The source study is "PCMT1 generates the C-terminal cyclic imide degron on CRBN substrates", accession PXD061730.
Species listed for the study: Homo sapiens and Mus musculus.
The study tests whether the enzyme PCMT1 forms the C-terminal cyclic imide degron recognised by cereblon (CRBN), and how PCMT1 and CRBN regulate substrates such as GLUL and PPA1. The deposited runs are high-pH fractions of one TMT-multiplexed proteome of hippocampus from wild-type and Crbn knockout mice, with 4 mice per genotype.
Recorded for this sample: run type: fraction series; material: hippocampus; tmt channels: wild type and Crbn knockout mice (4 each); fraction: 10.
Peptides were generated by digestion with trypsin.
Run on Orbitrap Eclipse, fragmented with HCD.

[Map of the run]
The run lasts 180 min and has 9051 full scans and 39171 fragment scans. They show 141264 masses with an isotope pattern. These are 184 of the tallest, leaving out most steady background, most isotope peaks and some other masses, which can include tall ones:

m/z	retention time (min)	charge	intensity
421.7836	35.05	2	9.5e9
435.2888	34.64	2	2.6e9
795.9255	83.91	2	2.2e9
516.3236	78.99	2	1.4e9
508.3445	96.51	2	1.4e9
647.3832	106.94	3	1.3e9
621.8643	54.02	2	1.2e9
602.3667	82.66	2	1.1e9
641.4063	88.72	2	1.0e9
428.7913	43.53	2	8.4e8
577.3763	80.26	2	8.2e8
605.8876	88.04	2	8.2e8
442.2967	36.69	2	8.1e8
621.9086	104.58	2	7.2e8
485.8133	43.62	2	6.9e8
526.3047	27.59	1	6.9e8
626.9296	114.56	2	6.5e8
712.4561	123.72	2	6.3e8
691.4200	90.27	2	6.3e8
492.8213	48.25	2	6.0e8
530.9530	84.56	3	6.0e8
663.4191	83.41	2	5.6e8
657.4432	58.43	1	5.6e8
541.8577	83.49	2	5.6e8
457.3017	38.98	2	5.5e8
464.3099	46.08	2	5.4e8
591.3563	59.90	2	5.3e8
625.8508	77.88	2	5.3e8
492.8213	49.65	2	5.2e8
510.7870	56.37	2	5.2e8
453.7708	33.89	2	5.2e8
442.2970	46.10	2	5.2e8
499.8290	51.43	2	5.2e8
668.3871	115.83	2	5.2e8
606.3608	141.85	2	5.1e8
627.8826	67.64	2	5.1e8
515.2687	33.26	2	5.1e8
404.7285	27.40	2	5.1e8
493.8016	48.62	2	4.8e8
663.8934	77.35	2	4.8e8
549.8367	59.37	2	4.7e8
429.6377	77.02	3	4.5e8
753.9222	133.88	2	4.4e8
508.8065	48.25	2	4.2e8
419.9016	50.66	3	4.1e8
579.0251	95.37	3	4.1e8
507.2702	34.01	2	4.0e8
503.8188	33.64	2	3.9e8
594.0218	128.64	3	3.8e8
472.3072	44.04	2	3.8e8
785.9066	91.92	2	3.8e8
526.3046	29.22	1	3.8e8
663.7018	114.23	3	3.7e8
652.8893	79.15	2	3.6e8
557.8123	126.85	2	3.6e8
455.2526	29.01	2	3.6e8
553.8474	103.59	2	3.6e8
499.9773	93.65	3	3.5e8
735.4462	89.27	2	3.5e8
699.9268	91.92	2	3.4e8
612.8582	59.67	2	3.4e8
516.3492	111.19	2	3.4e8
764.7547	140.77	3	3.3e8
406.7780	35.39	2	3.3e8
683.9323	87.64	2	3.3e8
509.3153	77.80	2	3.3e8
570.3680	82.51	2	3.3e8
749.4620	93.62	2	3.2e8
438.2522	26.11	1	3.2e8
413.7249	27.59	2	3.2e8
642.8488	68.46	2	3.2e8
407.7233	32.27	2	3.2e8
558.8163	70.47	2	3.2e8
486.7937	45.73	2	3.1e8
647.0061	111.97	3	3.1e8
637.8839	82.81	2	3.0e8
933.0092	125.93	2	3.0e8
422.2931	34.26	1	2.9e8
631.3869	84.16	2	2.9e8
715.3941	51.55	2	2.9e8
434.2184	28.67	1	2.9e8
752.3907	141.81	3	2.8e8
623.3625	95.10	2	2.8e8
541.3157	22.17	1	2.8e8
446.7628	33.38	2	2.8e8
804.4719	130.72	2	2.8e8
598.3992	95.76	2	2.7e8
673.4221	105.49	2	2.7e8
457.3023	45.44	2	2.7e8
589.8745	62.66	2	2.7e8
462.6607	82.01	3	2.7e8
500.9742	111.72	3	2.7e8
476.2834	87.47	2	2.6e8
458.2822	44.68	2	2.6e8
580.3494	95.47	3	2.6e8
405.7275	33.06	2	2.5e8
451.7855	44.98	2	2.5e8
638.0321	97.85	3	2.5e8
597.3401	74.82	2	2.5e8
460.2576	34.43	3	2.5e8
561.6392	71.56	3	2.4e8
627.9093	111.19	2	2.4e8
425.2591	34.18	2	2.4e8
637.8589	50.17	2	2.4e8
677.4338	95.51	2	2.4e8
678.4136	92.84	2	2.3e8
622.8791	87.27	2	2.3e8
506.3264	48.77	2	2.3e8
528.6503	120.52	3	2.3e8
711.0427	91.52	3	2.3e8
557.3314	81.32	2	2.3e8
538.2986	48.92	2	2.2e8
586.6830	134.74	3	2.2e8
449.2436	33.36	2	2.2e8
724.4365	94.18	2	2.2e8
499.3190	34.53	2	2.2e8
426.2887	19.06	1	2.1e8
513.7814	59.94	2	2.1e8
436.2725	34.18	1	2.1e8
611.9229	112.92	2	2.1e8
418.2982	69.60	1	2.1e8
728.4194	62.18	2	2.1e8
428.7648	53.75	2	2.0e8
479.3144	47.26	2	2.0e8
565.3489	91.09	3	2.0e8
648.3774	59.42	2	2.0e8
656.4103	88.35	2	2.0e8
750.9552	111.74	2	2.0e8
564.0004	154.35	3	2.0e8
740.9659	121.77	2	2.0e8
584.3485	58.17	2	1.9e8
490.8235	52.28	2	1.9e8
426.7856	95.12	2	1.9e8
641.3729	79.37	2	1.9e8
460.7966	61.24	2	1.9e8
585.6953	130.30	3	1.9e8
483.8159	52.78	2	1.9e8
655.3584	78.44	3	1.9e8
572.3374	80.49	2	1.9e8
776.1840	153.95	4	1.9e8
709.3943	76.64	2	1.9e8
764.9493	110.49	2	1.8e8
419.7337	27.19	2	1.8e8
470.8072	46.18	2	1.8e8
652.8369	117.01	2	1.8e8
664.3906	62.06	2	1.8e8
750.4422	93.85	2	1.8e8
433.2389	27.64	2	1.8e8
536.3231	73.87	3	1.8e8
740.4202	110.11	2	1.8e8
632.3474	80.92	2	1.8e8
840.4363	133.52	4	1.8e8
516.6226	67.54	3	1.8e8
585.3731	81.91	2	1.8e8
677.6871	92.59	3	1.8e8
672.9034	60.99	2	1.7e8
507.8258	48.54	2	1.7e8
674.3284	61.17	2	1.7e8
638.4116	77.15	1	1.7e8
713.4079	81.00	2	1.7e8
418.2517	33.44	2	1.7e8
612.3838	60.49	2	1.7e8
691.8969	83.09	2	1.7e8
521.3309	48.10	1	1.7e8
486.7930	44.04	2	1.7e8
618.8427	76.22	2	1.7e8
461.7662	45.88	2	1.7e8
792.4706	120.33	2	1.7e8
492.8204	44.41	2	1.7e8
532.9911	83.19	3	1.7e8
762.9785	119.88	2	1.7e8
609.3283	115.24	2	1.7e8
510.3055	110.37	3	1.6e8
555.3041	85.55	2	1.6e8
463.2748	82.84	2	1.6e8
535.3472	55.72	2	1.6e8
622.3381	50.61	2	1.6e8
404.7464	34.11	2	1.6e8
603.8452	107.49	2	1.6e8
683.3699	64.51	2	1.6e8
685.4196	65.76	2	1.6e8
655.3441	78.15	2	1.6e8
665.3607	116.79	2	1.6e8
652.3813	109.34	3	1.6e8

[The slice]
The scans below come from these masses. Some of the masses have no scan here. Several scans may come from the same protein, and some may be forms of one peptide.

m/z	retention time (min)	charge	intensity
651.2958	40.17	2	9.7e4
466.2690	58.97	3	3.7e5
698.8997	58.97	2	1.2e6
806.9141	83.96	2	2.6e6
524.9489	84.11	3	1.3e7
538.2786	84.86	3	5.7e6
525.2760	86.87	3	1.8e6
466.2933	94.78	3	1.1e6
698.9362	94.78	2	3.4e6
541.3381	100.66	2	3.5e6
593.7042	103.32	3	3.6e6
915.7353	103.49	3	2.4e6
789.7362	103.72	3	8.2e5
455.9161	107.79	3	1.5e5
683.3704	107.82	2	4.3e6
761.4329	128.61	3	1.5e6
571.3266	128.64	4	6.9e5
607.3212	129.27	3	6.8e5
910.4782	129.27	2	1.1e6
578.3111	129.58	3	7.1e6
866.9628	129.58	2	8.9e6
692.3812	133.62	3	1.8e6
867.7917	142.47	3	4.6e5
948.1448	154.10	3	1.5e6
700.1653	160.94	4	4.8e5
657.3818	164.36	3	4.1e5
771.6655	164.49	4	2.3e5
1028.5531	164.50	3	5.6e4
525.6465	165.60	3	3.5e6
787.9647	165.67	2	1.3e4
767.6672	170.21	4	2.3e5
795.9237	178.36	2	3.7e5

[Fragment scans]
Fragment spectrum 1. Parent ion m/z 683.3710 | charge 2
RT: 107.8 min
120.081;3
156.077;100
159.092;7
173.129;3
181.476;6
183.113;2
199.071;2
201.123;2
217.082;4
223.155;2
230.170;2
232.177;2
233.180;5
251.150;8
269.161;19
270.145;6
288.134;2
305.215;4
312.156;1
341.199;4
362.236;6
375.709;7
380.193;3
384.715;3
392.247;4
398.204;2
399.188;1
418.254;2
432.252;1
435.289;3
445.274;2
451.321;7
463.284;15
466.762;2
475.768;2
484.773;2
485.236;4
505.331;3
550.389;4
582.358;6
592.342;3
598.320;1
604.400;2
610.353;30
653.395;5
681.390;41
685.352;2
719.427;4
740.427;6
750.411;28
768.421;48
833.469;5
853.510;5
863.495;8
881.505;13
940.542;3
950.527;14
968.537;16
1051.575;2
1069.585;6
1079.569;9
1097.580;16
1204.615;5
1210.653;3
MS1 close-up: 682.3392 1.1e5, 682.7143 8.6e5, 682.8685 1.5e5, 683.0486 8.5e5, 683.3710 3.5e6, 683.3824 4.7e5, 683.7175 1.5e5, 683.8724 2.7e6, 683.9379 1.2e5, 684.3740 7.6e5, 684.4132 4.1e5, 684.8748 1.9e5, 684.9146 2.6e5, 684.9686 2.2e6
Top hit: (tmtpro)-GTFASLSELH
Probability: 99%
Source protein: Hemoglobin subunit beta-1 (Hbb-b1, P02088) (or a close relative)
Annotated peaks: imm. F = 120.081; y1 = 156.077; int. SL-CO = 173.129; int. SL-H2O = 183.113; int. SE-H2O = 199.071; int. SL = 201.123; int. SE = 217.082; y2-H2O = 251.150; y2 = 269.161; whole tag = 305.215; b1 = 362.236; y3-H2O = 380.193; y3 = 398.204; a2 = 435.289; b2-H2O = 445.274; b2 = 463.284; y4 = 485.236; a3 = 582.358; b3-H2O = 592.342; y5 = 598.320; b3 = 610.353; a4 = 653.395; b4 = 681.390; y6 = 685.352; a5 = 740.427; b5-H2O = 750.411; b5 = 768.421; a6 = 853.510; b6-H2O = 863.495; b6 = 881.505; a7 = 940.542; b7-H2O = 950.527; b7 = 968.537; a8 = 1069.585; b8-H2O = 1079.569; b8 = 1097.580

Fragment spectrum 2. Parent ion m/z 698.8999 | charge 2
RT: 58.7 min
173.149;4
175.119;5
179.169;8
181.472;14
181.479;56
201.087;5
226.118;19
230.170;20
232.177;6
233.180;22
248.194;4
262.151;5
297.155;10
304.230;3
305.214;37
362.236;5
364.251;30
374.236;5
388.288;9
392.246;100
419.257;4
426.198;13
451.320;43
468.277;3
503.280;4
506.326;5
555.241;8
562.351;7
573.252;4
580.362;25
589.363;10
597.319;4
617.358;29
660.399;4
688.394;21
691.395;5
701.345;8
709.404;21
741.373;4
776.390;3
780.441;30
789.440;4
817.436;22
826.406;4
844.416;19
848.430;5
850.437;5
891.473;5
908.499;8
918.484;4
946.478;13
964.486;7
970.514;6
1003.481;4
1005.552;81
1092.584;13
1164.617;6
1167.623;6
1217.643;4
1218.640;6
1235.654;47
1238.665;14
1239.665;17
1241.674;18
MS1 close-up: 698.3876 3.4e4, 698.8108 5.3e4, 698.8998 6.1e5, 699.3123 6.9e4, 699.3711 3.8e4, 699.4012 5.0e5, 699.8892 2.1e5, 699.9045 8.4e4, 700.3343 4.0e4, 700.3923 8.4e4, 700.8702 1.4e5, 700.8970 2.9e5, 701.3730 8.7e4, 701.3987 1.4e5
Top hit: (tmtpro)-SPQAEEK(tmtpro)
Probability: 99%
Source protein: DnaJ homolog subfamily B member 4 (Dnajb4, Q9D832)
Annotated peaks: int. AE = 201.087; int. PQ = 226.118; int. PQA = 297.155; whole tag = 305.214; a1 = 364.251; b1 = 392.246; int. PQAE = 426.198; y1 = 451.320; y6++ = 503.280; int. PQAEE = 555.241; y2-H2O = 562.351; y2 = 580.362; a3 = 589.363; b3 = 617.358; a4 = 660.399; b4 = 688.394; y3-H2O = 691.395; y3 = 709.404; y4 = 780.441; a5 = 789.440; b5 = 817.436; y5-NH3 = 891.473; y5 = 908.499; a6 = 918.484; b6 = 946.478; y6 = 1005.552

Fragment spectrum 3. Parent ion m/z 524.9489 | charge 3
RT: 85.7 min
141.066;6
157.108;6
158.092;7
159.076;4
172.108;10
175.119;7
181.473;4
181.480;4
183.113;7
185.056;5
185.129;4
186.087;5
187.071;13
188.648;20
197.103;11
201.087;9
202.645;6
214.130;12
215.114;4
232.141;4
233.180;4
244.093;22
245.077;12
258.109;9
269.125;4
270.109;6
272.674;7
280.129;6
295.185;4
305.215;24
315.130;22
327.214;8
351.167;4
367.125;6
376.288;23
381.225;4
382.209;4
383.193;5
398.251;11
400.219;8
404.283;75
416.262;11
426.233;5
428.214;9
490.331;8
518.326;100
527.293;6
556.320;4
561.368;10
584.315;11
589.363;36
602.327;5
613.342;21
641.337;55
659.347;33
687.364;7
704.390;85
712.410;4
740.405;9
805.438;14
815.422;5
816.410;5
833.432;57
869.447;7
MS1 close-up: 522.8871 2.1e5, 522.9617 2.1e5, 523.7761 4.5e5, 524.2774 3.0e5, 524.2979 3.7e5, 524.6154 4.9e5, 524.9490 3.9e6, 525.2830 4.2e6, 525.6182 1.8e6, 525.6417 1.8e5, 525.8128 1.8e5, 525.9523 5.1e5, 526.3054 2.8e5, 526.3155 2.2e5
Top hit: none found

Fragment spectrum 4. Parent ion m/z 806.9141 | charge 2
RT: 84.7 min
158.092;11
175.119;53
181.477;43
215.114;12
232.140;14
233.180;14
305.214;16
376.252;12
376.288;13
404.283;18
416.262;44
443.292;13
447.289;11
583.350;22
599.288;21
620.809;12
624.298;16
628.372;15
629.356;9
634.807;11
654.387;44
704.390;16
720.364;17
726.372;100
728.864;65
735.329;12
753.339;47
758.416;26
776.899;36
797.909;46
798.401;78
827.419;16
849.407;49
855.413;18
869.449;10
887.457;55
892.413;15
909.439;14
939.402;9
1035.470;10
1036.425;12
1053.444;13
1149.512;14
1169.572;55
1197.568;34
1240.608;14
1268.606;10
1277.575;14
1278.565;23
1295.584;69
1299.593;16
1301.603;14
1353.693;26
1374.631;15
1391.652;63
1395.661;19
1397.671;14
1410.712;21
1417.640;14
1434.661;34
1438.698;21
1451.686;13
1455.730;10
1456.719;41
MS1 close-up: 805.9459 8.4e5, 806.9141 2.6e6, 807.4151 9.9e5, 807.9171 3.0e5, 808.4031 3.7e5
Top hit: (tmtpro)-VNADEVGGEALGR with a sodium ion in place of a proton (+21.982 Da); the site is not settled
Probability: 90%
Source protein: a variant or close relative of Hemoglobin subunit beta-1 (Hbb-b1, P02088)
Annotated peaks: y1-NH3 = 158.092; y1 = 175.119; y2-NH3 = 215.114; y2 = 232.140; whole tag = 305.214; a1 = 376.288; b1 = 404.283; y4 = 416.262; b4 = 726.372; y8 = 758.416; p-H2O++ = 797.909; p-NH3++ = 798.401; a5 = 827.419; b5 = 855.413; y9-H2O = 869.449; y9 = 887.457; a9 = 1169.572; b9 = 1197.568; a10 = 1240.608; b10 = 1268.606

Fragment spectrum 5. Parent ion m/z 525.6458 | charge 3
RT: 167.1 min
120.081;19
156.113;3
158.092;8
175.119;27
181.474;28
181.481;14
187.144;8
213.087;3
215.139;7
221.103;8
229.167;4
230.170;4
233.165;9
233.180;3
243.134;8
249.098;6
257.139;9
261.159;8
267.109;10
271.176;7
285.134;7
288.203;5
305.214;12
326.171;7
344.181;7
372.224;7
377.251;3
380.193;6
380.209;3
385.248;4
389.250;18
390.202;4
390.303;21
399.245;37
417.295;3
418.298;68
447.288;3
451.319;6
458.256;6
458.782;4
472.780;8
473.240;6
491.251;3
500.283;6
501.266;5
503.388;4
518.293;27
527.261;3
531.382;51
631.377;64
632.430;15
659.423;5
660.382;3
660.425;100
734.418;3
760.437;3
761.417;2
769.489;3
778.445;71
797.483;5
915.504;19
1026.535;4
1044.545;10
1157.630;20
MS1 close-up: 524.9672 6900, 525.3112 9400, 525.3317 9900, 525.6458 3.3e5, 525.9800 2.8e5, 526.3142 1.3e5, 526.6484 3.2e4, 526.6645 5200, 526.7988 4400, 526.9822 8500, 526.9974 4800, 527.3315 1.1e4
Top hit: (tmtpro)-ILEHFLETIR
Probability: 99%
Source protein: Rap guanine nucleotide exchange factor 4 (Rapgef4, Q9EQZ6)
Annotated peaks: imm. F = 120.081; y1-NH3 = 158.092; y1 = 175.119; int. TI-CO = 187.144; int. TI = 215.139; int. FL-CO = 233.165; int. LE = 243.134; int. EH-H2O = 249.098; int. HF-CO = 257.139; int. FL = 261.159; int. EH = 267.109; y2-NH3 = 271.176; int. HF = 285.134; y2 = 288.203; whole tag = 305.214; int. LET-H2O = 326.171; int. LET = 344.181; y3-NH3 = 372.224; int. LEH = 380.193; y3 = 389.250; int. FLE = 390.202; a1 = 390.303; b4++ = 399.245; b1 = 418.298; y7++ = 458.256; b5++ = 472.780; int. FLET = 491.251; y4-H2O = 500.283; y4-NH3 = 501.266; a2 = 503.388; y4 = 518.293; int. LEHF = 527.261; b2 = 531.382; y5 = 631.377; a3 = 632.430; b3 = 660.425; y6-H2O = 760.437; y6-NH3 = 761.417; a4 = 769.489; y6 = 778.445; b4 = 797.483; y7 = 915.504; y8-H2O = 1026.535; y8 = 1044.545; y9 = 1157.630

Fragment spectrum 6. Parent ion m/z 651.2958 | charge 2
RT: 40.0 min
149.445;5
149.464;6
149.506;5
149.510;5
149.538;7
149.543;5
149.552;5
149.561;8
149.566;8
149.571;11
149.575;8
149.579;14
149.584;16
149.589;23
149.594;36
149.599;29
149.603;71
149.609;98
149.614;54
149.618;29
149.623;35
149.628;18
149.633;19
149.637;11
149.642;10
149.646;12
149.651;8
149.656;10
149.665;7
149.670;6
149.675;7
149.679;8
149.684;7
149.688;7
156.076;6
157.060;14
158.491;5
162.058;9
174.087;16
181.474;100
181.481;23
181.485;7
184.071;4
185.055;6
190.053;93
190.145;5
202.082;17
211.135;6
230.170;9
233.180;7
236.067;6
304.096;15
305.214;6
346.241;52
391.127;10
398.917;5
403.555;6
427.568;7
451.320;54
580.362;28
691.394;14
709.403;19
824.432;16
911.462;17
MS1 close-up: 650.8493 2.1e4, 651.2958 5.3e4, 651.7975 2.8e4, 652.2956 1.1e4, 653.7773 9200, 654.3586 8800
Top hit: (ac)-M(ox)NSSDEEK(tmtpro)
Probability: 99%
Source protein: Shootin-1 (Shtn1, Q8K2Q9)
Annotated peaks: a1 = 162.058; b1 = 190.053; b2 = 304.096; whole tag = 305.214; b3 = 391.127; y1 = 451.320; y2 = 580.362; y3-H2O = 691.394; y3 = 709.403; y4 = 824.432; y5 = 911.462

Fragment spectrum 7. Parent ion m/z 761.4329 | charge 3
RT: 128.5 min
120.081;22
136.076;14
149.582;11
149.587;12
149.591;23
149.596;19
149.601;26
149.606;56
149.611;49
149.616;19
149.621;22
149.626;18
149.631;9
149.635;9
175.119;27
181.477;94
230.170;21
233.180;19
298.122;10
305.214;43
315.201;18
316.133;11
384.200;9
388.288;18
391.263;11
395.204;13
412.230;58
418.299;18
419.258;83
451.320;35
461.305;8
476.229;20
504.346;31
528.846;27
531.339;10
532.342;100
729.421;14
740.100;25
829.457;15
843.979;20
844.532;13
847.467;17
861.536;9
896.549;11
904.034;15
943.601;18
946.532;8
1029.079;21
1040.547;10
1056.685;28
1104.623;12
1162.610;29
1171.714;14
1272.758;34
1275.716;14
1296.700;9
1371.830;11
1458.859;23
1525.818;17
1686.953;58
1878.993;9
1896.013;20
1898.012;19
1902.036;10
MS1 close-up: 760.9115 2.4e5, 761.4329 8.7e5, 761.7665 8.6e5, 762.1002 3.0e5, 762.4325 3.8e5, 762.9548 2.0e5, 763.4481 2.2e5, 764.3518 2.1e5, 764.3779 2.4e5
Top hit: (tmtpro)-NLPMSVTDIVK(tmtpro)PGM(ox)R
Probability: 99%
Source protein: DnaJ homolog subfamily B member 4 (Dnajb4, Q9D832)
Annotated peaks: y1 = 175.119; int. PMS-H2O = 298.122; whole tag = 305.214; int. PMS = 316.133; a1 = 391.263; y4-CH4SO = 412.230; b1 = 419.258; y4 = 476.229; a2 = 504.346; b2 = 532.342; p-CH4SO+++ = 740.100; b5-H2O = 829.457; y5-CH4SO = 844.532; b5 = 847.467; b11++ = 904.034; y6-CH4SO = 943.601; b6 = 946.532; y7-CH4SO = 1056.685; b8 = 1162.610; y8-CH4SO = 1171.714; y9-CH4SO = 1272.758; y10-CH4SO = 1371.830; y11-CH4SO = 1458.859; y13-CH4SO = 1686.953

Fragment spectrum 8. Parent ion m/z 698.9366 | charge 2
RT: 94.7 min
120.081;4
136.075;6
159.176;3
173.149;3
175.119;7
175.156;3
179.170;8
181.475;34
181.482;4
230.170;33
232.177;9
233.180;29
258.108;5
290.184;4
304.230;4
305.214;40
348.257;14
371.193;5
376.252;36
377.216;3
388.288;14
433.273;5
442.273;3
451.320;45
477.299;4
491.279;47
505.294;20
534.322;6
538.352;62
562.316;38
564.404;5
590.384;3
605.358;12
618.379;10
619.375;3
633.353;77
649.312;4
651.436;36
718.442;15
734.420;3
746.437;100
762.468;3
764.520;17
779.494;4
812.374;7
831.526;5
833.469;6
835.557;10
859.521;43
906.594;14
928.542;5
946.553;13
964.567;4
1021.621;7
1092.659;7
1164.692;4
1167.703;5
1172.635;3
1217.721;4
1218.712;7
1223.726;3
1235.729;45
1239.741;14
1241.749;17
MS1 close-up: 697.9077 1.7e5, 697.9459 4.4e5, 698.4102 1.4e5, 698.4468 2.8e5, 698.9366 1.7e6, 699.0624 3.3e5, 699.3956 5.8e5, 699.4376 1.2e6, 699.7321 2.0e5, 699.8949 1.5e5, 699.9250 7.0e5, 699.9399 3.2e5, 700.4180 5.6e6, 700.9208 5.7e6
Top hit: (tmtpro)-ADAALISK(tmtpro)
Probability: 99%
Source protein: Protein TANC1 (Tanc1, Q0VGY8)
Annotated peaks: int. DAA = 258.108; whole tag = 305.214; a1 = 348.257; int. DAAL = 371.193; b1 = 376.252; y1 = 451.320; b2 = 491.279; a3 = 534.322; y2 = 538.352; b3 = 562.316; a4 = 605.358; b4 = 633.353; y3 = 651.436; a5 = 718.442; b5 = 746.437; y4 = 764.520; a6 = 831.526; y5 = 835.557; b6 = 859.521; y6 = 906.594; b7-H2O = 928.542; b7 = 946.553; y7 = 1021.621

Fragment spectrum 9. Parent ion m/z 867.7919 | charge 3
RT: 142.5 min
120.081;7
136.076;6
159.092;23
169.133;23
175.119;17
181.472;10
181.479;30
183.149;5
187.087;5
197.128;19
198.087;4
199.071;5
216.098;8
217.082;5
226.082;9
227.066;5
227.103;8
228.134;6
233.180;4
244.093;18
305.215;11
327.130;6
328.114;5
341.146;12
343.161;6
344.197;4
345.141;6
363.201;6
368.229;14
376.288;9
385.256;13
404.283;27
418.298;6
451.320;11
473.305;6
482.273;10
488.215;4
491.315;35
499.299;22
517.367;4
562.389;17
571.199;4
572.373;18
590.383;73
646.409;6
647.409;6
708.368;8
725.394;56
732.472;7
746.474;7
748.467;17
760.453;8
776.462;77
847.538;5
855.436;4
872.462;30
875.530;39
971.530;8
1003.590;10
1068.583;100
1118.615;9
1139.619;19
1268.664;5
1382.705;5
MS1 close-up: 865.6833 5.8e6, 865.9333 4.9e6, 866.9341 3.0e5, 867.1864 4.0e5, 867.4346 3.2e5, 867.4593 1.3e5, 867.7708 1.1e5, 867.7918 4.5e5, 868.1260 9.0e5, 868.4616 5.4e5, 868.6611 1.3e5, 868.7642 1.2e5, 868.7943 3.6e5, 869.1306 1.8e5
Top hit: (tmtpro)-VSVWVQDTNEAPVFPENPLR
Probability: 99%
Source protein: Cadherin-15 (Cdh15, P33146)
Annotated peaks: imm. F = 120.081; imm. W = 159.092; int. PV-CO = 169.133; y1 = 175.119; int. PV = 197.128; int. TN-H2O = 198.087; int. DT-H2O = 199.071; int. TN = 216.098; int. DT = 217.082; int. PE = 227.103; int. VQ = 228.134; int. QD = 244.093; whole tag = 305.215; int. QDT-H2O = 327.130; int. PEN = 341.146; int. VQD = 343.161; int. PVF = 344.197; int. QDT = 345.141; y6++ = 363.201; y3-NH3 = 368.229; a1 = 376.288; y3 = 385.256; b1 = 404.283; b2-H2O = 473.305; y4-NH3 = 482.273; int. FPEN = 488.215; b2 = 491.315; y4 = 499.299; a3 = 562.389; b3-H2O = 572.373; b3 = 590.383; y6-NH3 = 708.368; y6 = 725.394; a4 = 748.467; b4 = 776.462; a5 = 847.538; y7-NH3 = 855.436; y7 = 872.462; b5 = 875.530; y8 = 971.530; b6 = 1003.590; y9 = 1068.583; b7 = 1118.615; y10 = 1139.619; y11 = 1268.664; y12 = 1382.705

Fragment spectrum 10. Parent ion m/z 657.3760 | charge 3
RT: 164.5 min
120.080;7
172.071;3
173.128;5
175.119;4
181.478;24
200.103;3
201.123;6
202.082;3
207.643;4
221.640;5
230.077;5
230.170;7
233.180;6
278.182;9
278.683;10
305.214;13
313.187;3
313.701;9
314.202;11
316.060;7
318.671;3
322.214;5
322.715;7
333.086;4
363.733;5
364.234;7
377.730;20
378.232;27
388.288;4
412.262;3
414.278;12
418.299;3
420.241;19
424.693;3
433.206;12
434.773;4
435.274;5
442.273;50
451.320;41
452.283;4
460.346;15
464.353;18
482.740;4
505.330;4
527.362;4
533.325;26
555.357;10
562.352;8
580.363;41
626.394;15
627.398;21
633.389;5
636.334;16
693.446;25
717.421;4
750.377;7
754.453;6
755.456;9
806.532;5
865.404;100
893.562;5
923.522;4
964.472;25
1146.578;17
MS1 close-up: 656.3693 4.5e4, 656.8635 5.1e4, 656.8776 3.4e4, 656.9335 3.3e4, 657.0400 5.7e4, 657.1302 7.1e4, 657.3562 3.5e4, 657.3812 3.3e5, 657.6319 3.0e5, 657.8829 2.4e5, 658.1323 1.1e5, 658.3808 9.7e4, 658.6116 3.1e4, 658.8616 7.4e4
Top hit: (tmtpro)-DICNDVLSLLEK(tmtpro)
Probability: 99%
Source protein: 14-3-3 protein zeta/delta (Ywhaz, P63101)
Annotated peaks: int. LS-CO = 173.128; int. LS = 201.123; int. ND-CO = 202.082; int. ND = 230.077; whole tag = 305.214; int. CND = 333.086; b1 = 420.241; y1 = 451.320; a2 = 505.330; b2 = 533.325; y2-H2O = 562.352; y2 = 580.363; b3 = 636.334; y3 = 693.446; b4 = 750.377; y4 = 806.532; b5 = 865.404; y5 = 893.562; b6 = 964.472; b8-H2O = 1146.578

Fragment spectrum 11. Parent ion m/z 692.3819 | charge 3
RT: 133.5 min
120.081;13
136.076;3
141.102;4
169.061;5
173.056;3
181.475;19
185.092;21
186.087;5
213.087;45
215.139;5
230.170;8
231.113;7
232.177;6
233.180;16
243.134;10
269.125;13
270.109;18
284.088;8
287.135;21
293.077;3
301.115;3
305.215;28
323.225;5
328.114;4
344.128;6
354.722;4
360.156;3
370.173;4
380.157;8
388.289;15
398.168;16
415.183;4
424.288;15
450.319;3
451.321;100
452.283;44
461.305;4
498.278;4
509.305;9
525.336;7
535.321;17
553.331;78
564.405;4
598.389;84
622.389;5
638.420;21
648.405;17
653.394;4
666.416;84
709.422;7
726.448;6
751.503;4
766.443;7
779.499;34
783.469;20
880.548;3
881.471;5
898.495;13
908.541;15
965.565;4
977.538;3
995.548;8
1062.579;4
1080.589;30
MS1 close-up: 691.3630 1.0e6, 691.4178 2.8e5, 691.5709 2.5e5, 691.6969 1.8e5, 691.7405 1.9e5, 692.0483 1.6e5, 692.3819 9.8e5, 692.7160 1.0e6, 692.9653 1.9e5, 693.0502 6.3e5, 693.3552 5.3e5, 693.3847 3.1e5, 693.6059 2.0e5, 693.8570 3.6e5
Top hit: (tmtpro)-FTILEGDPDGQFK(tmtpro)
Probability: 99%
Source protein: Cadherin-15 (Cdh15, P33146)
Annotated peaks: imm. F = 120.081; int. GD = 173.056; int. DP-CO = 185.092; int. GQ = 186.087; int. DP = 213.087; int. TI = 215.139; int. LE = 243.134; int. GDP = 270.109; int. DGQ = 301.115; whole tag = 305.215; int. DPD = 328.114; int. PDGQ = 398.168; int. LEGD = 415.183; a1 = 424.288; y1 = 451.321; b1 = 452.283; y6++ = 498.278; a2 = 525.336; b2-H2O = 535.321; b2 = 553.331; y2 = 598.389; a3 = 638.420; b3-H2O = 648.405; b3 = 666.416; y3-NH3 = 709.422; y3 = 726.448; a4 = 751.503; y4-NH3 = 766.443; b4 = 779.499; y4 = 783.469; a5 = 880.548; y5-NH3 = 881.471; y5 = 898.495; b5 = 908.541; b6 = 965.565; y6-H2O = 977.538; y6 = 995.548; b7-H2O = 1062.579; b7 = 1080.589

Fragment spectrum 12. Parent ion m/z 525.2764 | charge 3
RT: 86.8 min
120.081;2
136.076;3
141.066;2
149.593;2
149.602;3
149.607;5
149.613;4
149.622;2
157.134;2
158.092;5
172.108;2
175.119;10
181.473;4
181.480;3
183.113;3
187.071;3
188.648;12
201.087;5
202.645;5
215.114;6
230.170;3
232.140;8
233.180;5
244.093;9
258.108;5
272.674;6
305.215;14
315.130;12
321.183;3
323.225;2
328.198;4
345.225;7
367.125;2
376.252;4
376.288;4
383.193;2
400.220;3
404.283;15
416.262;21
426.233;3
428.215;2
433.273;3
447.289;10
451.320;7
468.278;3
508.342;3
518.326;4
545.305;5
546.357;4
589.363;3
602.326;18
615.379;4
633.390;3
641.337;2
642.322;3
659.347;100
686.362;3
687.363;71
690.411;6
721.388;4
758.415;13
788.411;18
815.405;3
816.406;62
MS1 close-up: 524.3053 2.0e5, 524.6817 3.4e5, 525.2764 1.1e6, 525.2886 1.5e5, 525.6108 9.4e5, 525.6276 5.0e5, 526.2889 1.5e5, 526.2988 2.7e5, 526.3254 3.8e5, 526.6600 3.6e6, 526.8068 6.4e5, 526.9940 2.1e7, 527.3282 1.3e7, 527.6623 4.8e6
Top hit: unidentified

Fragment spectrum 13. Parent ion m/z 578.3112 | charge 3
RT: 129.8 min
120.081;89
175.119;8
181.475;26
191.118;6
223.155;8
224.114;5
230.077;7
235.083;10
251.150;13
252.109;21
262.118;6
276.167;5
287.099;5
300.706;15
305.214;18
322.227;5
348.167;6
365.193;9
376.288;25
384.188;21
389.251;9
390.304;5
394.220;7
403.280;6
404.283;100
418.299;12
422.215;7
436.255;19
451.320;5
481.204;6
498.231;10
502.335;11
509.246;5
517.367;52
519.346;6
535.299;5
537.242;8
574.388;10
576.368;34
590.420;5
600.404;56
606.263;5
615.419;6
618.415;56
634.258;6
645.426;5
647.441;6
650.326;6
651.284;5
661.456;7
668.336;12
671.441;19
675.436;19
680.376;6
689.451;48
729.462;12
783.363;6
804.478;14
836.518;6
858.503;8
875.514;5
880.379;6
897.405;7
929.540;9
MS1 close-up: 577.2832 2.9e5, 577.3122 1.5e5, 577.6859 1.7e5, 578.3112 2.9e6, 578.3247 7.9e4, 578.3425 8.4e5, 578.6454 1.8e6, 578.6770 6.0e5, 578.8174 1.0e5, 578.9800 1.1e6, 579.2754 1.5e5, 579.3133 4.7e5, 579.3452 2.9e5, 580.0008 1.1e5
Top hit: (tmtpro)-VITAFNDGLNHLD
Probability: 99%
Source protein: Hemoglobin subunit beta-1 (Hbb-b1, P02088) (or a close relative)
Annotated peaks: imm. F = 120.081; int. HL-CO = 223.155; int. NH-CO = 224.114; int. ND = 230.077; int. HL = 251.150; int. NH = 252.109; int. FN = 262.118; int. NDG = 287.099; whole tag = 305.214; int. LNH = 365.193; a1 = 376.288; y3 = 384.188; b1 = 404.283; int. GLNH = 422.215; y4-NH3 = 481.204; y4 = 498.231; b2 = 517.367; a3 = 590.420; b3-H2O = 600.404; b3 = 618.415; y6-H2O = 650.326; a4 = 661.456; y6 = 668.336; b4-H2O = 671.441; b4 = 689.451; y7 = 783.363; b5 = 836.518; y8-NH3 = 880.379; y8 = 897.405

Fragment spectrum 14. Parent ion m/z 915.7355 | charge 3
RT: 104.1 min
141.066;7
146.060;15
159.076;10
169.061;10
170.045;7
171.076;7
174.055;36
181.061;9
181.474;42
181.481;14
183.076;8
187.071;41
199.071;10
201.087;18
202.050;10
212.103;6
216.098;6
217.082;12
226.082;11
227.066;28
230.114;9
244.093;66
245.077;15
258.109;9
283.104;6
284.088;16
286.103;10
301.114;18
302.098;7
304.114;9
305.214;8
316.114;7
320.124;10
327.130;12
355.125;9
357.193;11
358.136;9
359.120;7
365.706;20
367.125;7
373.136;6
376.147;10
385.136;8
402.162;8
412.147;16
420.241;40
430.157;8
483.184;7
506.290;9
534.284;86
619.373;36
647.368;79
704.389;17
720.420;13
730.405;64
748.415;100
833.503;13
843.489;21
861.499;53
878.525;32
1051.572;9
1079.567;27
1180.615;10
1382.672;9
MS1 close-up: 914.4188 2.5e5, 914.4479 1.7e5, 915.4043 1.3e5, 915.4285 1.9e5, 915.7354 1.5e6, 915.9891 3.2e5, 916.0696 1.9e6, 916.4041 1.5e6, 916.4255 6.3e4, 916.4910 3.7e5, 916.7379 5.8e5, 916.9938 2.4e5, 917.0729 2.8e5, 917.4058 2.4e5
Top hit: (tmtpro)-DNLTLW(diox)TSDTQGDEAEAGEGGEN
Probability: 40%
Also possible: anything else - 60%
Source protein: 14-3-3 protein zeta/delta (Ywhaz, P63101), if the peptide is right
Annotated peaks: int. GE-CO = 159.076; int. GE-H2O = 169.061; int. EA-H2O = 183.076; int. GE = 187.071; int. DT-H2O = 199.071; int. EA = 201.087; int. TQ-H2O = 212.103; int. DT = 217.082; int. TQ = 230.114; y2-H2O = 244.093; y2-NH3 = 245.077; int. EAG = 258.109; int. TSD-H2O = 286.103; y3-H2O = 301.114; y3-NH3 = 302.098; int. TSD = 304.114; whole tag = 305.214; int. DEA = 316.114; int. W(diox)T = 320.124; y4-H2O = 358.136; y4-NH3 = 359.120; int. GDEA = 373.136; y4 = 376.147; int. DTQG = 402.162; b1 = 420.241; int. QGDE = 430.157; a2 = 506.290; b2 = 534.284; a3 = 619.373; b3 = 647.368; a4 = 720.420; b4-H2O = 730.405; b4 = 748.415; a5 = 833.503; b5-H2O = 843.489; b5 = 861.499; a6 = 1051.572; b6 = 1079.567; b7 = 1180.615; b9 = 1382.672

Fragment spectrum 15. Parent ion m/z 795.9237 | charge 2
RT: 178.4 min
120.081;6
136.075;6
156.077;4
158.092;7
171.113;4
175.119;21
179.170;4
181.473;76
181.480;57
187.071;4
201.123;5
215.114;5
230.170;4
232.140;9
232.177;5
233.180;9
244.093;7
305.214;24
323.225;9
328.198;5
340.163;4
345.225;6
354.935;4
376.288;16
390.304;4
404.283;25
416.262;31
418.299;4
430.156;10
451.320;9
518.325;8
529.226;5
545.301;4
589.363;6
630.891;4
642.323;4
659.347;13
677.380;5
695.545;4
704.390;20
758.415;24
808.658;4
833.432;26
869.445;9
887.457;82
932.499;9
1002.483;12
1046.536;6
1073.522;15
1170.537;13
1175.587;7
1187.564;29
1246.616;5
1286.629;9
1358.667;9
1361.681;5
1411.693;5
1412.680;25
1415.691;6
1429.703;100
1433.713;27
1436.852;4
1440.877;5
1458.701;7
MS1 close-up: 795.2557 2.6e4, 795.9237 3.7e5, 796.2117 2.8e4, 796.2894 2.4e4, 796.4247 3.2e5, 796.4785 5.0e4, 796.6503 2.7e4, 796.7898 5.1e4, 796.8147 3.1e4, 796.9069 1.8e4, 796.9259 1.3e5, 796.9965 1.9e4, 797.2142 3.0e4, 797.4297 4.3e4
Relative to scan 4, this peptide measures about 21.98 Da lighter. The peaks in common include that scan's b1, y1, y2, y4, y8 and y9. Shifted by that mass: that scan's b4 to 704.390, b5 to 833.432, b9 to 1175.587, b10 to 1246.616.
Top hit: (tmtpro)-VNADEVGGEALGR
Probability: 99%
Source protein: a variant or close relative of Hemoglobin subunit beta-1 (Hbb-b1, P02088)
Annotated peaks: y1-NH3 = 158.092; int. LG = 171.113; y1 = 175.119; int. AD = 187.071; y2-NH3 = 215.114; y2 = 232.140; int. GGE = 244.093; whole tag = 305.214; y3-NH3 = 328.198; y3 = 345.225; a1 = 376.288; b1 = 404.283; y4 = 416.262; int. NADE = 430.156; b2 = 518.325; y5 = 545.301; b3 = 589.363; y7-NH3 = 642.323; y7 = 659.347; b4 = 704.390; y8 = 758.415; b5 = 833.432; y9-H2O = 869.445; y9 = 887.457; b6 = 932.499; y10 = 1002.483; b8 = 1046.536; y11 = 1073.522; y12-NH3 = 1170.537; b9 = 1175.587; y12 = 1187.564; b10 = 1246.616

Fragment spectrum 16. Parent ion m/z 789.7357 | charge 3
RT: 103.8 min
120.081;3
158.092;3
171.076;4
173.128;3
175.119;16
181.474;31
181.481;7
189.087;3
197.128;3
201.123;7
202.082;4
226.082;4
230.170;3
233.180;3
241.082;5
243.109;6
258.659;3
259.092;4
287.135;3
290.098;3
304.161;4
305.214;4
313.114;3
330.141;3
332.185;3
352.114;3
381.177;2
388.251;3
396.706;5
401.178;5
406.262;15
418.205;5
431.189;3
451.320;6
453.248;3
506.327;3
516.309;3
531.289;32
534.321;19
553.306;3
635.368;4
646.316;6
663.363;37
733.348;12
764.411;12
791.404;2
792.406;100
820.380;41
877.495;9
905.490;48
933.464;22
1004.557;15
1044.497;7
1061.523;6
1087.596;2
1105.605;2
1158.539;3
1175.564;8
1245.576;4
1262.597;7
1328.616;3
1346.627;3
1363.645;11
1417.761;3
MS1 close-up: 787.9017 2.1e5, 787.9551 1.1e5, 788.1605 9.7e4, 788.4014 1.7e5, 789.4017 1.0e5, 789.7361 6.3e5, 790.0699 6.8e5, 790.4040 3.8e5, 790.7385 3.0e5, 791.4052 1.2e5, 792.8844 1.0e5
Top hit: (tmtpro)-TQEELVTSNQLSSDLNER
Probability: 99%
Source protein: Golgin subfamily A member 1 (Golga1, Q9CW79)
Annotated peaks: y1-NH3 = 158.092; int. TS-H2O = 171.076; int. VT-CO = 173.128; y1 = 175.119; int. TS = 189.087; int. VT = 201.123; int. SN = 202.082; int. EE-H2O = 241.082; int. NQ = 243.109; int. EE = 259.092; y2-NH3 = 287.135; int. SSD = 290.098; y2 = 304.161; whole tag = 305.214; int. SNQ = 330.141; y3-NH3 = 401.178; b1 = 406.262; y3 = 418.205; int. TSNQ = 431.189; a2 = 506.327; b2-H2O = 516.309; y4 = 531.289; b2 = 534.321; a3 = 635.368; y5 = 646.316; b3 = 663.363; y6 = 733.348; a4 = 764.411; b4 = 792.406; y7 = 820.380; a5 = 877.495; b5 = 905.490; y8 = 933.464; b6 = 1004.557; y9-NH3 = 1044.497; y9 = 1061.523; b7-H2O = 1087.596; b7 = 1105.605; y10-NH3 = 1158.539; y10 = 1175.564; y11-NH3 = 1245.576; y11 = 1262.597; y12-NH3 = 1346.627; y12 = 1363.645

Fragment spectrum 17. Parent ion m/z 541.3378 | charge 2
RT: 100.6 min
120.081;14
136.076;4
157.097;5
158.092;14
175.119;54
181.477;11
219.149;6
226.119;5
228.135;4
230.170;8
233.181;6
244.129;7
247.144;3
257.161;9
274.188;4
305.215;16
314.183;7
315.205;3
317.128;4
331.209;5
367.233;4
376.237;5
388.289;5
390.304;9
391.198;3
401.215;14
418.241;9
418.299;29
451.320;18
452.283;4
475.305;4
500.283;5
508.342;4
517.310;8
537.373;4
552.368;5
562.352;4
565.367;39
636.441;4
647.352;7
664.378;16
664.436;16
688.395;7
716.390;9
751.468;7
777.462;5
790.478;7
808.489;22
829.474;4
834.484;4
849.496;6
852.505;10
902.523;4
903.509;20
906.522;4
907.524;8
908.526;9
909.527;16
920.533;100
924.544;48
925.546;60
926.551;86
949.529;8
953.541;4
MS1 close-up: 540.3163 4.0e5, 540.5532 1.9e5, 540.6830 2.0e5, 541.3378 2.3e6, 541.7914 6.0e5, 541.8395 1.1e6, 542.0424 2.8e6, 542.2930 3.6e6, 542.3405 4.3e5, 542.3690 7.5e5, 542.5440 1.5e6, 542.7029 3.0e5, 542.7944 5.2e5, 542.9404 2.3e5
Top hit: (tmtpro)-LFVSGVR
Probability: 99%
Source protein: Arf-GAP with coiled-coil, ANK repeat and PH domain-containing protein (Acap3, Q6NXL5)
Annotated peaks: imm. F = 120.081; y1-NH3 = 158.092; y1 = 175.119; int. VSG-H2O = 226.119; int. VSG = 244.129; y2-NH3 = 257.161; y2 = 274.188; whole tag = 305.215; y3-NH3 = 314.183; y3 = 331.209; a1 = 390.304; int. FVSG = 391.198; y4-NH3 = 401.215; y4 = 418.241; b1 = 418.299; y5-NH3 = 500.283; y5 = 517.310; a2 = 537.373; b2 = 565.367; a3 = 636.441; y6-NH3 = 647.352; y6 = 664.378; b3 = 664.436; b4 = 751.468; b5-H2O = 790.478; b5 = 808.489

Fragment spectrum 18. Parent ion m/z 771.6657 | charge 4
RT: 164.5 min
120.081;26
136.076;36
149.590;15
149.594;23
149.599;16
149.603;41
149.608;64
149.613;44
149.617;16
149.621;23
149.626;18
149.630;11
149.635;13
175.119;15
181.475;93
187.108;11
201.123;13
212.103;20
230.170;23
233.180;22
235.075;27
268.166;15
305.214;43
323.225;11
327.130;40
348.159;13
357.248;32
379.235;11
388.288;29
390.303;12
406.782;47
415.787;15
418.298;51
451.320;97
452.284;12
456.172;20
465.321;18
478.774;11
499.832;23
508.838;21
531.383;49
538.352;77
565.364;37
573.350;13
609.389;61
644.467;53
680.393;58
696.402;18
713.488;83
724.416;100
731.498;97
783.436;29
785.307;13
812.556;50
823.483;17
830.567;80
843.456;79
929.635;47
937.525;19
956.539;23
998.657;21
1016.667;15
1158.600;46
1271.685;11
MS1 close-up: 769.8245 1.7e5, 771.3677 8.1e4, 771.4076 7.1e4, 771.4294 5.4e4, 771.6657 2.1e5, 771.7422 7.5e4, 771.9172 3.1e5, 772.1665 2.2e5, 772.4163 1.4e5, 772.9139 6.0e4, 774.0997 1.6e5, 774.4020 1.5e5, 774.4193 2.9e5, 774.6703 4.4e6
Top hit: (tmtpro)-ILLSVVSM(ox)LAEPNDESGANVDASK(tmtpro)
Probability: 99%
Source protein: Ubiquitin-conjugating enzyme E2 G2 (Ube2g2, P60605)
Annotated peaks: int. SV = 187.108; int. LS = 201.123; int. PN = 212.103; int. SM(ox) = 235.075; whole tag = 305.214; int. PND = 327.130; int. SM(ox)L = 348.159; a1 = 390.303; b1 = 418.298; y1 = 451.320; int. EPND = 456.172; b2 = 531.383; y2 = 538.352; y3 = 609.389; b3 = 644.467; b4-H2O = 713.488; y4 = 724.416; b4 = 731.498; b5-H2O = 812.556; y5 = 823.483; b5 = 830.567; b6 = 929.635; y6 = 937.525; b7-H2O = 998.657; b7 = 1016.667

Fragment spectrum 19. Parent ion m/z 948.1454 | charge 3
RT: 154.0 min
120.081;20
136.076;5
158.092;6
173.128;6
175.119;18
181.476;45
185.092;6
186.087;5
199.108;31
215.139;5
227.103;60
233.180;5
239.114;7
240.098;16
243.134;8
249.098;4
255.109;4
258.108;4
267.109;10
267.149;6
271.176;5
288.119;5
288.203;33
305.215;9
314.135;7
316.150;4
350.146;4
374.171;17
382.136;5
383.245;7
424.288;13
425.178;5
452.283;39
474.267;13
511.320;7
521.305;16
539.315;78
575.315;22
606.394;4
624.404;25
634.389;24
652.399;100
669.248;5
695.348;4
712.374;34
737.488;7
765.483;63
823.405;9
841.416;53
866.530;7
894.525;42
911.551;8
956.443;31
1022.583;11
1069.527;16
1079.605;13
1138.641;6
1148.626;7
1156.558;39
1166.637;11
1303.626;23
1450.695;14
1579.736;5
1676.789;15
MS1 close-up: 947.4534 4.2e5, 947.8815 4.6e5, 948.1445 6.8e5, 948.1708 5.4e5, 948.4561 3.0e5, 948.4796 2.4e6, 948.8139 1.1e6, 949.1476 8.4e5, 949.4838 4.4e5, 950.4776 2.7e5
Top hit: (tmtpro)-FSILEQGSPEFFSIDEHTGEIR
Probability: 99%
Source protein: Cadherin-15 (Cdh15, P33146)
Annotated peaks: imm. F = 120.081; y1-NH3 = 158.092; y1 = 175.119; int. SP = 185.092; int. QG = 186.087; int. PE-CO = 199.108; int. LE-CO = 215.139; int. PE = 227.103; int. HT = 239.114; int. EQ-H2O = 240.098; int. LE = 243.134; int. EH-H2O = 249.098; int. EQ = 258.108; int. EH = 267.109; y2-NH3 = 271.176; int. TGE = 288.119; y2 = 288.203; whole tag = 305.215; int. SPE = 314.135; int. SID = 316.150; int. PEF = 374.171; int. DEH = 382.136; a1 = 424.288; int. EHTG = 425.178; b1 = 452.283; y4 = 474.267; a2 = 511.320; b2-H2O = 521.305; b2 = 539.315; y5 = 575.315; a3 = 624.404; b3-H2O = 634.389; b3 = 652.399; y6-NH3 = 695.348; y6 = 712.374; a4 = 737.488; b4 = 765.483; y7-H2O = 823.405; y7 = 841.416; a5 = 866.530; b5 = 894.525; y8 = 956.443; b6 = 1022.583; y9 = 1069.527; b7 = 1079.605; a8 = 1138.641; b8-H2O = 1148.626; y10 = 1156.558; b8 = 1166.637; y11 = 1303.626; y12 = 1450.695; y13 = 1579.736; y14 = 1676.789

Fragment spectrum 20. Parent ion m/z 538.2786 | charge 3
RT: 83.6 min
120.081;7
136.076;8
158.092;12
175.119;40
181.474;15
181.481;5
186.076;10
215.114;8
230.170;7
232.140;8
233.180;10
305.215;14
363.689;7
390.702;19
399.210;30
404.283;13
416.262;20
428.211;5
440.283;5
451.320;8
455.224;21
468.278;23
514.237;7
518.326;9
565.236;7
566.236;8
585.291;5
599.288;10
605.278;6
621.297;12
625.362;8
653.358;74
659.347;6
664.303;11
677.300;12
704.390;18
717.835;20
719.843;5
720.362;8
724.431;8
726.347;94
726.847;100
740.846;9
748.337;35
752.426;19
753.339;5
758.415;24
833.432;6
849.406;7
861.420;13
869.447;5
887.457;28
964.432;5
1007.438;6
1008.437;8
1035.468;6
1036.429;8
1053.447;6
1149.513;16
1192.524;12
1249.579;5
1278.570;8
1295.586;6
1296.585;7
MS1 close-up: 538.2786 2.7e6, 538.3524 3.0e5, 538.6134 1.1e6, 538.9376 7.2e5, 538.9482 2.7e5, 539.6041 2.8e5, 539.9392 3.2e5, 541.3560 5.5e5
Same neutral mass as scan 4, at another charge. A modification may sit on another residue here, which would move the fragments between the two sites. Shared peaks include scan 4's b1, y1, y2, y4 and y8.
Top hit: (tmtpro)-VNADEVGGEALGR + a sodium ion in place of a proton (+21.982 Da) (site open)
Probability: 90%
Source protein: a variant or close relative of Hemoglobin subunit beta-1 (Hbb-b1, P02088)
Annotated peaks: y1-NH3 = 158.092; y1 = 175.119; y2-NH3 = 215.114; y2 = 232.140; whole tag = 305.215; b1 = 404.283; y4 = 416.262; y9++ = 455.224; b2 = 518.326; y12++ = 605.278; y7 = 659.347; b4 = 704.390; y8 = 758.415; y10-NH3 = 1007.438; y12-NH3 = 1192.524

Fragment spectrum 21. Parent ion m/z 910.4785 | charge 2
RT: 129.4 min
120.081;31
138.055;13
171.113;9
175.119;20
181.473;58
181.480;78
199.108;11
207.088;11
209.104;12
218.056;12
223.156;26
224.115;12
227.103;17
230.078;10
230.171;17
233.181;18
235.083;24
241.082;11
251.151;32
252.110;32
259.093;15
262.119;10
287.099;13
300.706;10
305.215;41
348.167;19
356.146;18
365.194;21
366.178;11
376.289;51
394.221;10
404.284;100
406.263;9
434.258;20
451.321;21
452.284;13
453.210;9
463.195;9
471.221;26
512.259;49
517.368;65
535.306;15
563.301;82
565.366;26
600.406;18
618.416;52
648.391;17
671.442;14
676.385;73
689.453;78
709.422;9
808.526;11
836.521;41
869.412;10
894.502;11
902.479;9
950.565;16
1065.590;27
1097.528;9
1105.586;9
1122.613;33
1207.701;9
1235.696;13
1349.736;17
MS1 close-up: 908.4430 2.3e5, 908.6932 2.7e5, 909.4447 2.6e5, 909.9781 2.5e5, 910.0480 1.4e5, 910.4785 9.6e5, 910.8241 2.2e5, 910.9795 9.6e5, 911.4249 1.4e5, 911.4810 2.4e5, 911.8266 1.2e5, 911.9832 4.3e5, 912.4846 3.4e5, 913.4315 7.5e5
Relative to scan 13, the neutral mass is about 87.03 Da heavier. Shared peaks include that scan's b1, b2, b3, b4 and b5. Moved by the same mass: scan 13's y3 to 471.221 (y4 here).
Top hit: (tmtpro)-VITAFNDGLNHLDS
Probability: 99%
Source protein: Hemoglobin subunit beta-1 (Hbb-b1, P02088) (or a close relative)
Annotated peaks: imm. F = 120.081; int. NDG = 287.099; whole tag = 305.215; int. LNH = 365.194; int. HLD = 366.178; a1 = 376.289; b1 = 404.284; y4-H2O = 453.210; y4 = 471.221; b2 = 517.368; b3-H2O = 600.406; b3 = 618.416; b4-H2O = 671.442; b4 = 689.453; a5 = 808.526; b5 = 836.521; b6 = 950.565; b7 = 1065.590; b8-NH3 = 1105.586; b8 = 1122.613; a9 = 1207.701; b9 = 1235.696; b10 = 1349.736

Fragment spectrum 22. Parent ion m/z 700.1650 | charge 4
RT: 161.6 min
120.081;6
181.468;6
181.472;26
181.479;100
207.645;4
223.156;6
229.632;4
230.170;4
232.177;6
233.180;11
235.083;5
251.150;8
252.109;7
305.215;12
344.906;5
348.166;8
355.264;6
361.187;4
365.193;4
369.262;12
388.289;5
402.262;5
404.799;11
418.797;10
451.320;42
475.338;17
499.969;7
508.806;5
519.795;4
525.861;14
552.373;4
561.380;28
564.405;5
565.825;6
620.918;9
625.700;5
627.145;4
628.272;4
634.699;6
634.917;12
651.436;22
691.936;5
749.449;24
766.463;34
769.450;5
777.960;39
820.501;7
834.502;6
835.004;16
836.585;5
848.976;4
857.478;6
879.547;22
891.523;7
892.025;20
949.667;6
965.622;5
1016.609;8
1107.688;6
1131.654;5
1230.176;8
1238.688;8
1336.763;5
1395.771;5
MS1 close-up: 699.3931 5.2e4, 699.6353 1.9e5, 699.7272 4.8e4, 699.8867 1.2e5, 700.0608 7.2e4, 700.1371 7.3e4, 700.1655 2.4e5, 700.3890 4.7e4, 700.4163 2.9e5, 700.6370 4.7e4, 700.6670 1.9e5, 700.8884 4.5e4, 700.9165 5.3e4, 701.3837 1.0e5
Top hit: (tmtpro)-K(tmtpro)VITAFNDGLNHLDSLK(tmtpro)
Probability: 99%
Source protein: Hemoglobin subunit beta-1 (Hbb-b1, P02088) (or a close relative)
Annotated peaks: imm. F = 120.081; int. HL-CO = 223.156; int. HL = 251.150; int. NH = 252.109; whole tag = 305.215; int. LNH = 365.193; b1++ = 369.262; b2++ = 418.797; y1 = 451.320; b3++ = 475.338; y6++ = 508.806; b4++ = 525.861; b5-H2O++ = 552.373; b5++ = 561.380; y2 = 564.405; y7++ = 565.825; b6++ = 634.917; y3 = 651.436; b7++ = 691.936; b8++ = 749.449; y4 = 766.463; b9-NH3++ = 769.450; b9++ = 777.960; b10++ = 834.502; b2 = 836.585; y5 = 879.547; b11++ = 891.523; b3 = 949.667; y6 = 1016.609

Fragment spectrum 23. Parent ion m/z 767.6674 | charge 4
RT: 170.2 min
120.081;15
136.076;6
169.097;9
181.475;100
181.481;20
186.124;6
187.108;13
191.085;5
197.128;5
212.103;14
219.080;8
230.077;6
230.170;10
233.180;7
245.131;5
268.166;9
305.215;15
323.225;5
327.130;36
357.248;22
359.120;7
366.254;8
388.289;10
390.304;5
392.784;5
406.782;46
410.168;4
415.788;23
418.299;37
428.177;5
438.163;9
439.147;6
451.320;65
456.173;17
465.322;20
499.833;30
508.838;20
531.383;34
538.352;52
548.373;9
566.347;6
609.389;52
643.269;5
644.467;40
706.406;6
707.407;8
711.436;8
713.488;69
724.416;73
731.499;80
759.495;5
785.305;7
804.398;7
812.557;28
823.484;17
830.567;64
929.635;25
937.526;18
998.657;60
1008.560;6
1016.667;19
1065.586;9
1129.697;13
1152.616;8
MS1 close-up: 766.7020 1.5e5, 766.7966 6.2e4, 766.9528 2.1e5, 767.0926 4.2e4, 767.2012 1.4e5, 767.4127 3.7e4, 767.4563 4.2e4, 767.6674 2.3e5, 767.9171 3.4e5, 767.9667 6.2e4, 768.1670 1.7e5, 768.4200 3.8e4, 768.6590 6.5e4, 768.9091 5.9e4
Compared with scan 18, the neutral mass is about 15.99 Da lighter. The peaks in common include scan 18's b6, b7, y1, y2, y3, y4, y5 and y6.
Top hit: (tmtpro)-ILLSVVSMLAEPNDESGANVDASK(tmtpro)
Probability: 99%
Source protein: Ubiquitin-conjugating enzyme E2 G2 (Ube2g2, P60605)
Annotated peaks: int. SV-H2O = 169.097; int. SV = 187.108; int. SM-CO = 191.085; int. PN = 212.103; int. SM = 219.080; int. ND = 230.077; int. ML = 245.131; whole tag = 305.215; int. PND = 327.130; int. NDE = 359.120; a1 = 390.304; b1 = 418.299; y1 = 451.320; int. EPND = 456.173; b2 = 531.383; y2 = 538.352; y3 = 609.389; b3 = 644.467; y4-H2O = 706.406; b4-H2O = 713.488; y4 = 724.416; b4 = 731.499; y13++ = 804.398; b5-H2O = 812.557; y5 = 823.484; b5 = 830.567; b6 = 929.635; y6 = 937.526; b7-H2O = 998.657; y7 = 1008.560; b7 = 1016.667; y8 = 1065.586; b8-H2O = 1129.697; y9 = 1152.616

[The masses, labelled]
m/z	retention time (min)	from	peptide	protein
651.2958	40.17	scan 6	(ac)-M(ox)NSSDEEK(tmtpro)	Shtn1
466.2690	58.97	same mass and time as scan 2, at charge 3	(tmtpro)-SPQAEEK(tmtpro)	Dnajb4
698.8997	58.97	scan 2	(tmtpro)-SPQAEEK(tmtpro)	Dnajb4
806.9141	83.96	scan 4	(tmtpro)-VNADEVGGEALGR with a sodium ion in place of a proton (+21.982 Da); the site is not settled	a variant or close relative of Hbb-b1
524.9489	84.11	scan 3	not assigned	-
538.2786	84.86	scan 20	(tmtpro)-VNADEVGGEALGR and a sodium ion in place of a proton (+21.982 Da), position not fixed by the fragments	a variant or close relative of Hbb-b1
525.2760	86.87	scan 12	not assigned	-
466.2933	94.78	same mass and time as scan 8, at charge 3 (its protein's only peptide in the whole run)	(tmtpro)-ADAALISK(tmtpro)	Tanc1 (rests on one peptide)
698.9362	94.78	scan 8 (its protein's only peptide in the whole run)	(tmtpro)-ADAALISK(tmtpro)	Tanc1 (rests on one peptide)
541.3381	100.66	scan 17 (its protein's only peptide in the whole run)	(tmtpro)-LFVSGVR	Acap3 (rests on one peptide)
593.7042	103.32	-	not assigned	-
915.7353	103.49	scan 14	(tmtpro)-DNLTLW(diox)TSDTQGDEAEAGEGGEN (only a guess)	Ywhaz, if the peptide is right
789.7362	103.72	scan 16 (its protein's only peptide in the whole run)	(tmtpro)-TQEELVTSNQLSSDLNER	Golga1 (rests on one peptide)
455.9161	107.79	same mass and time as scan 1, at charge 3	(tmtpro)-GTFASLSELH	Hbb-b1 (or a close relative)
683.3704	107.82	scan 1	(tmtpro)-GTFASLSELH	Hbb-b1 (or a close relative)
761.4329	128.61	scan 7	(tmtpro)-NLPMSVTDIVK(tmtpro)PGM(ox)R	Dnajb4
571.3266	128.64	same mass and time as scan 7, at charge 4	(tmtpro)-NLPMSVTDIVK(tmtpro)PGM(ox)R	Dnajb4
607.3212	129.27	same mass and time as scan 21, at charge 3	(tmtpro)-VITAFNDGLNHLDS	Hbb-b1 (or a close relative)
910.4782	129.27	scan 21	(tmtpro)-VITAFNDGLNHLDS	Hbb-b1 (or a close relative)
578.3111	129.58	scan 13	(tmtpro)-VITAFNDGLNHLD	Hbb-b1 (or a close relative)
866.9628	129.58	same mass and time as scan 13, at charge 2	(tmtpro)-VITAFNDGLNHLD	Hbb-b1 (or a close relative)
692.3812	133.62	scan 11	(tmtpro)-FTILEGDPDGQFK(tmtpro)	Cdh15
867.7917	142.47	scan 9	(tmtpro)-VSVWVQDTNEAPVFPENPLR	Cdh15
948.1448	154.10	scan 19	(tmtpro)-FSILEQGSPEFFSIDEHTGEIR	Cdh15
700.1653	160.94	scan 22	(tmtpro)-K(tmtpro)VITAFNDGLNHLDSLK(tmtpro)	Hbb-b1 (or a close relative)
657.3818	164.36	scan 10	(tmtpro)-DICNDVLSLLEK(tmtpro)	Ywhaz
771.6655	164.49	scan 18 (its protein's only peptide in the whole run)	(tmtpro)-ILLSVVSM(ox)LAEPNDESGANVDASK(tmtpro)	Ube2g2 (rests on one peptide)
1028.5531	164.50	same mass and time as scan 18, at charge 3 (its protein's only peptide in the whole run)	(tmtpro)-ILLSVVSM(ox)LAEPNDESGANVDASK(tmtpro)	Ube2g2 (rests on one peptide)
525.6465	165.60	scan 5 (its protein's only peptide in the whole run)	(tmtpro)-ILEHFLETIR	Rapgef4 (rests on one peptide)
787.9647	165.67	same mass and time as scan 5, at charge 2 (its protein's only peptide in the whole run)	(tmtpro)-ILEHFLETIR	Rapgef4 (rests on one peptide)
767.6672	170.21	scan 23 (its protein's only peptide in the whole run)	(tmtpro)-ILLSVVSMLAEPNDESGANVDASK(tmtpro)	Ube2g2 (rests on one peptide)
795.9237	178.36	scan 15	(tmtpro)-VNADEVGGEALGR	a variant or close relative of Hbb-b1

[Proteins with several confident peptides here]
- Scans 1, 4, 13, 15, 20, 21 and 22: 5 peptides of Hemoglobin subunit beta-1 (Hbb-b1, P02088) or of its close relatives.
- Scans 2 and 7: 2 peptides of DnaJ homolog subfamily B member 4 (Dnajb4, Q9D832). These scans cover residues 38-44 and 276-290 of its 337 residues.
- Scans 9, 11 and 19: 3 peptides of Cadherin-15 (Cdh15, P33146). These scans cover residues 190-211, 297-309 and 361-380 of its 784 residues.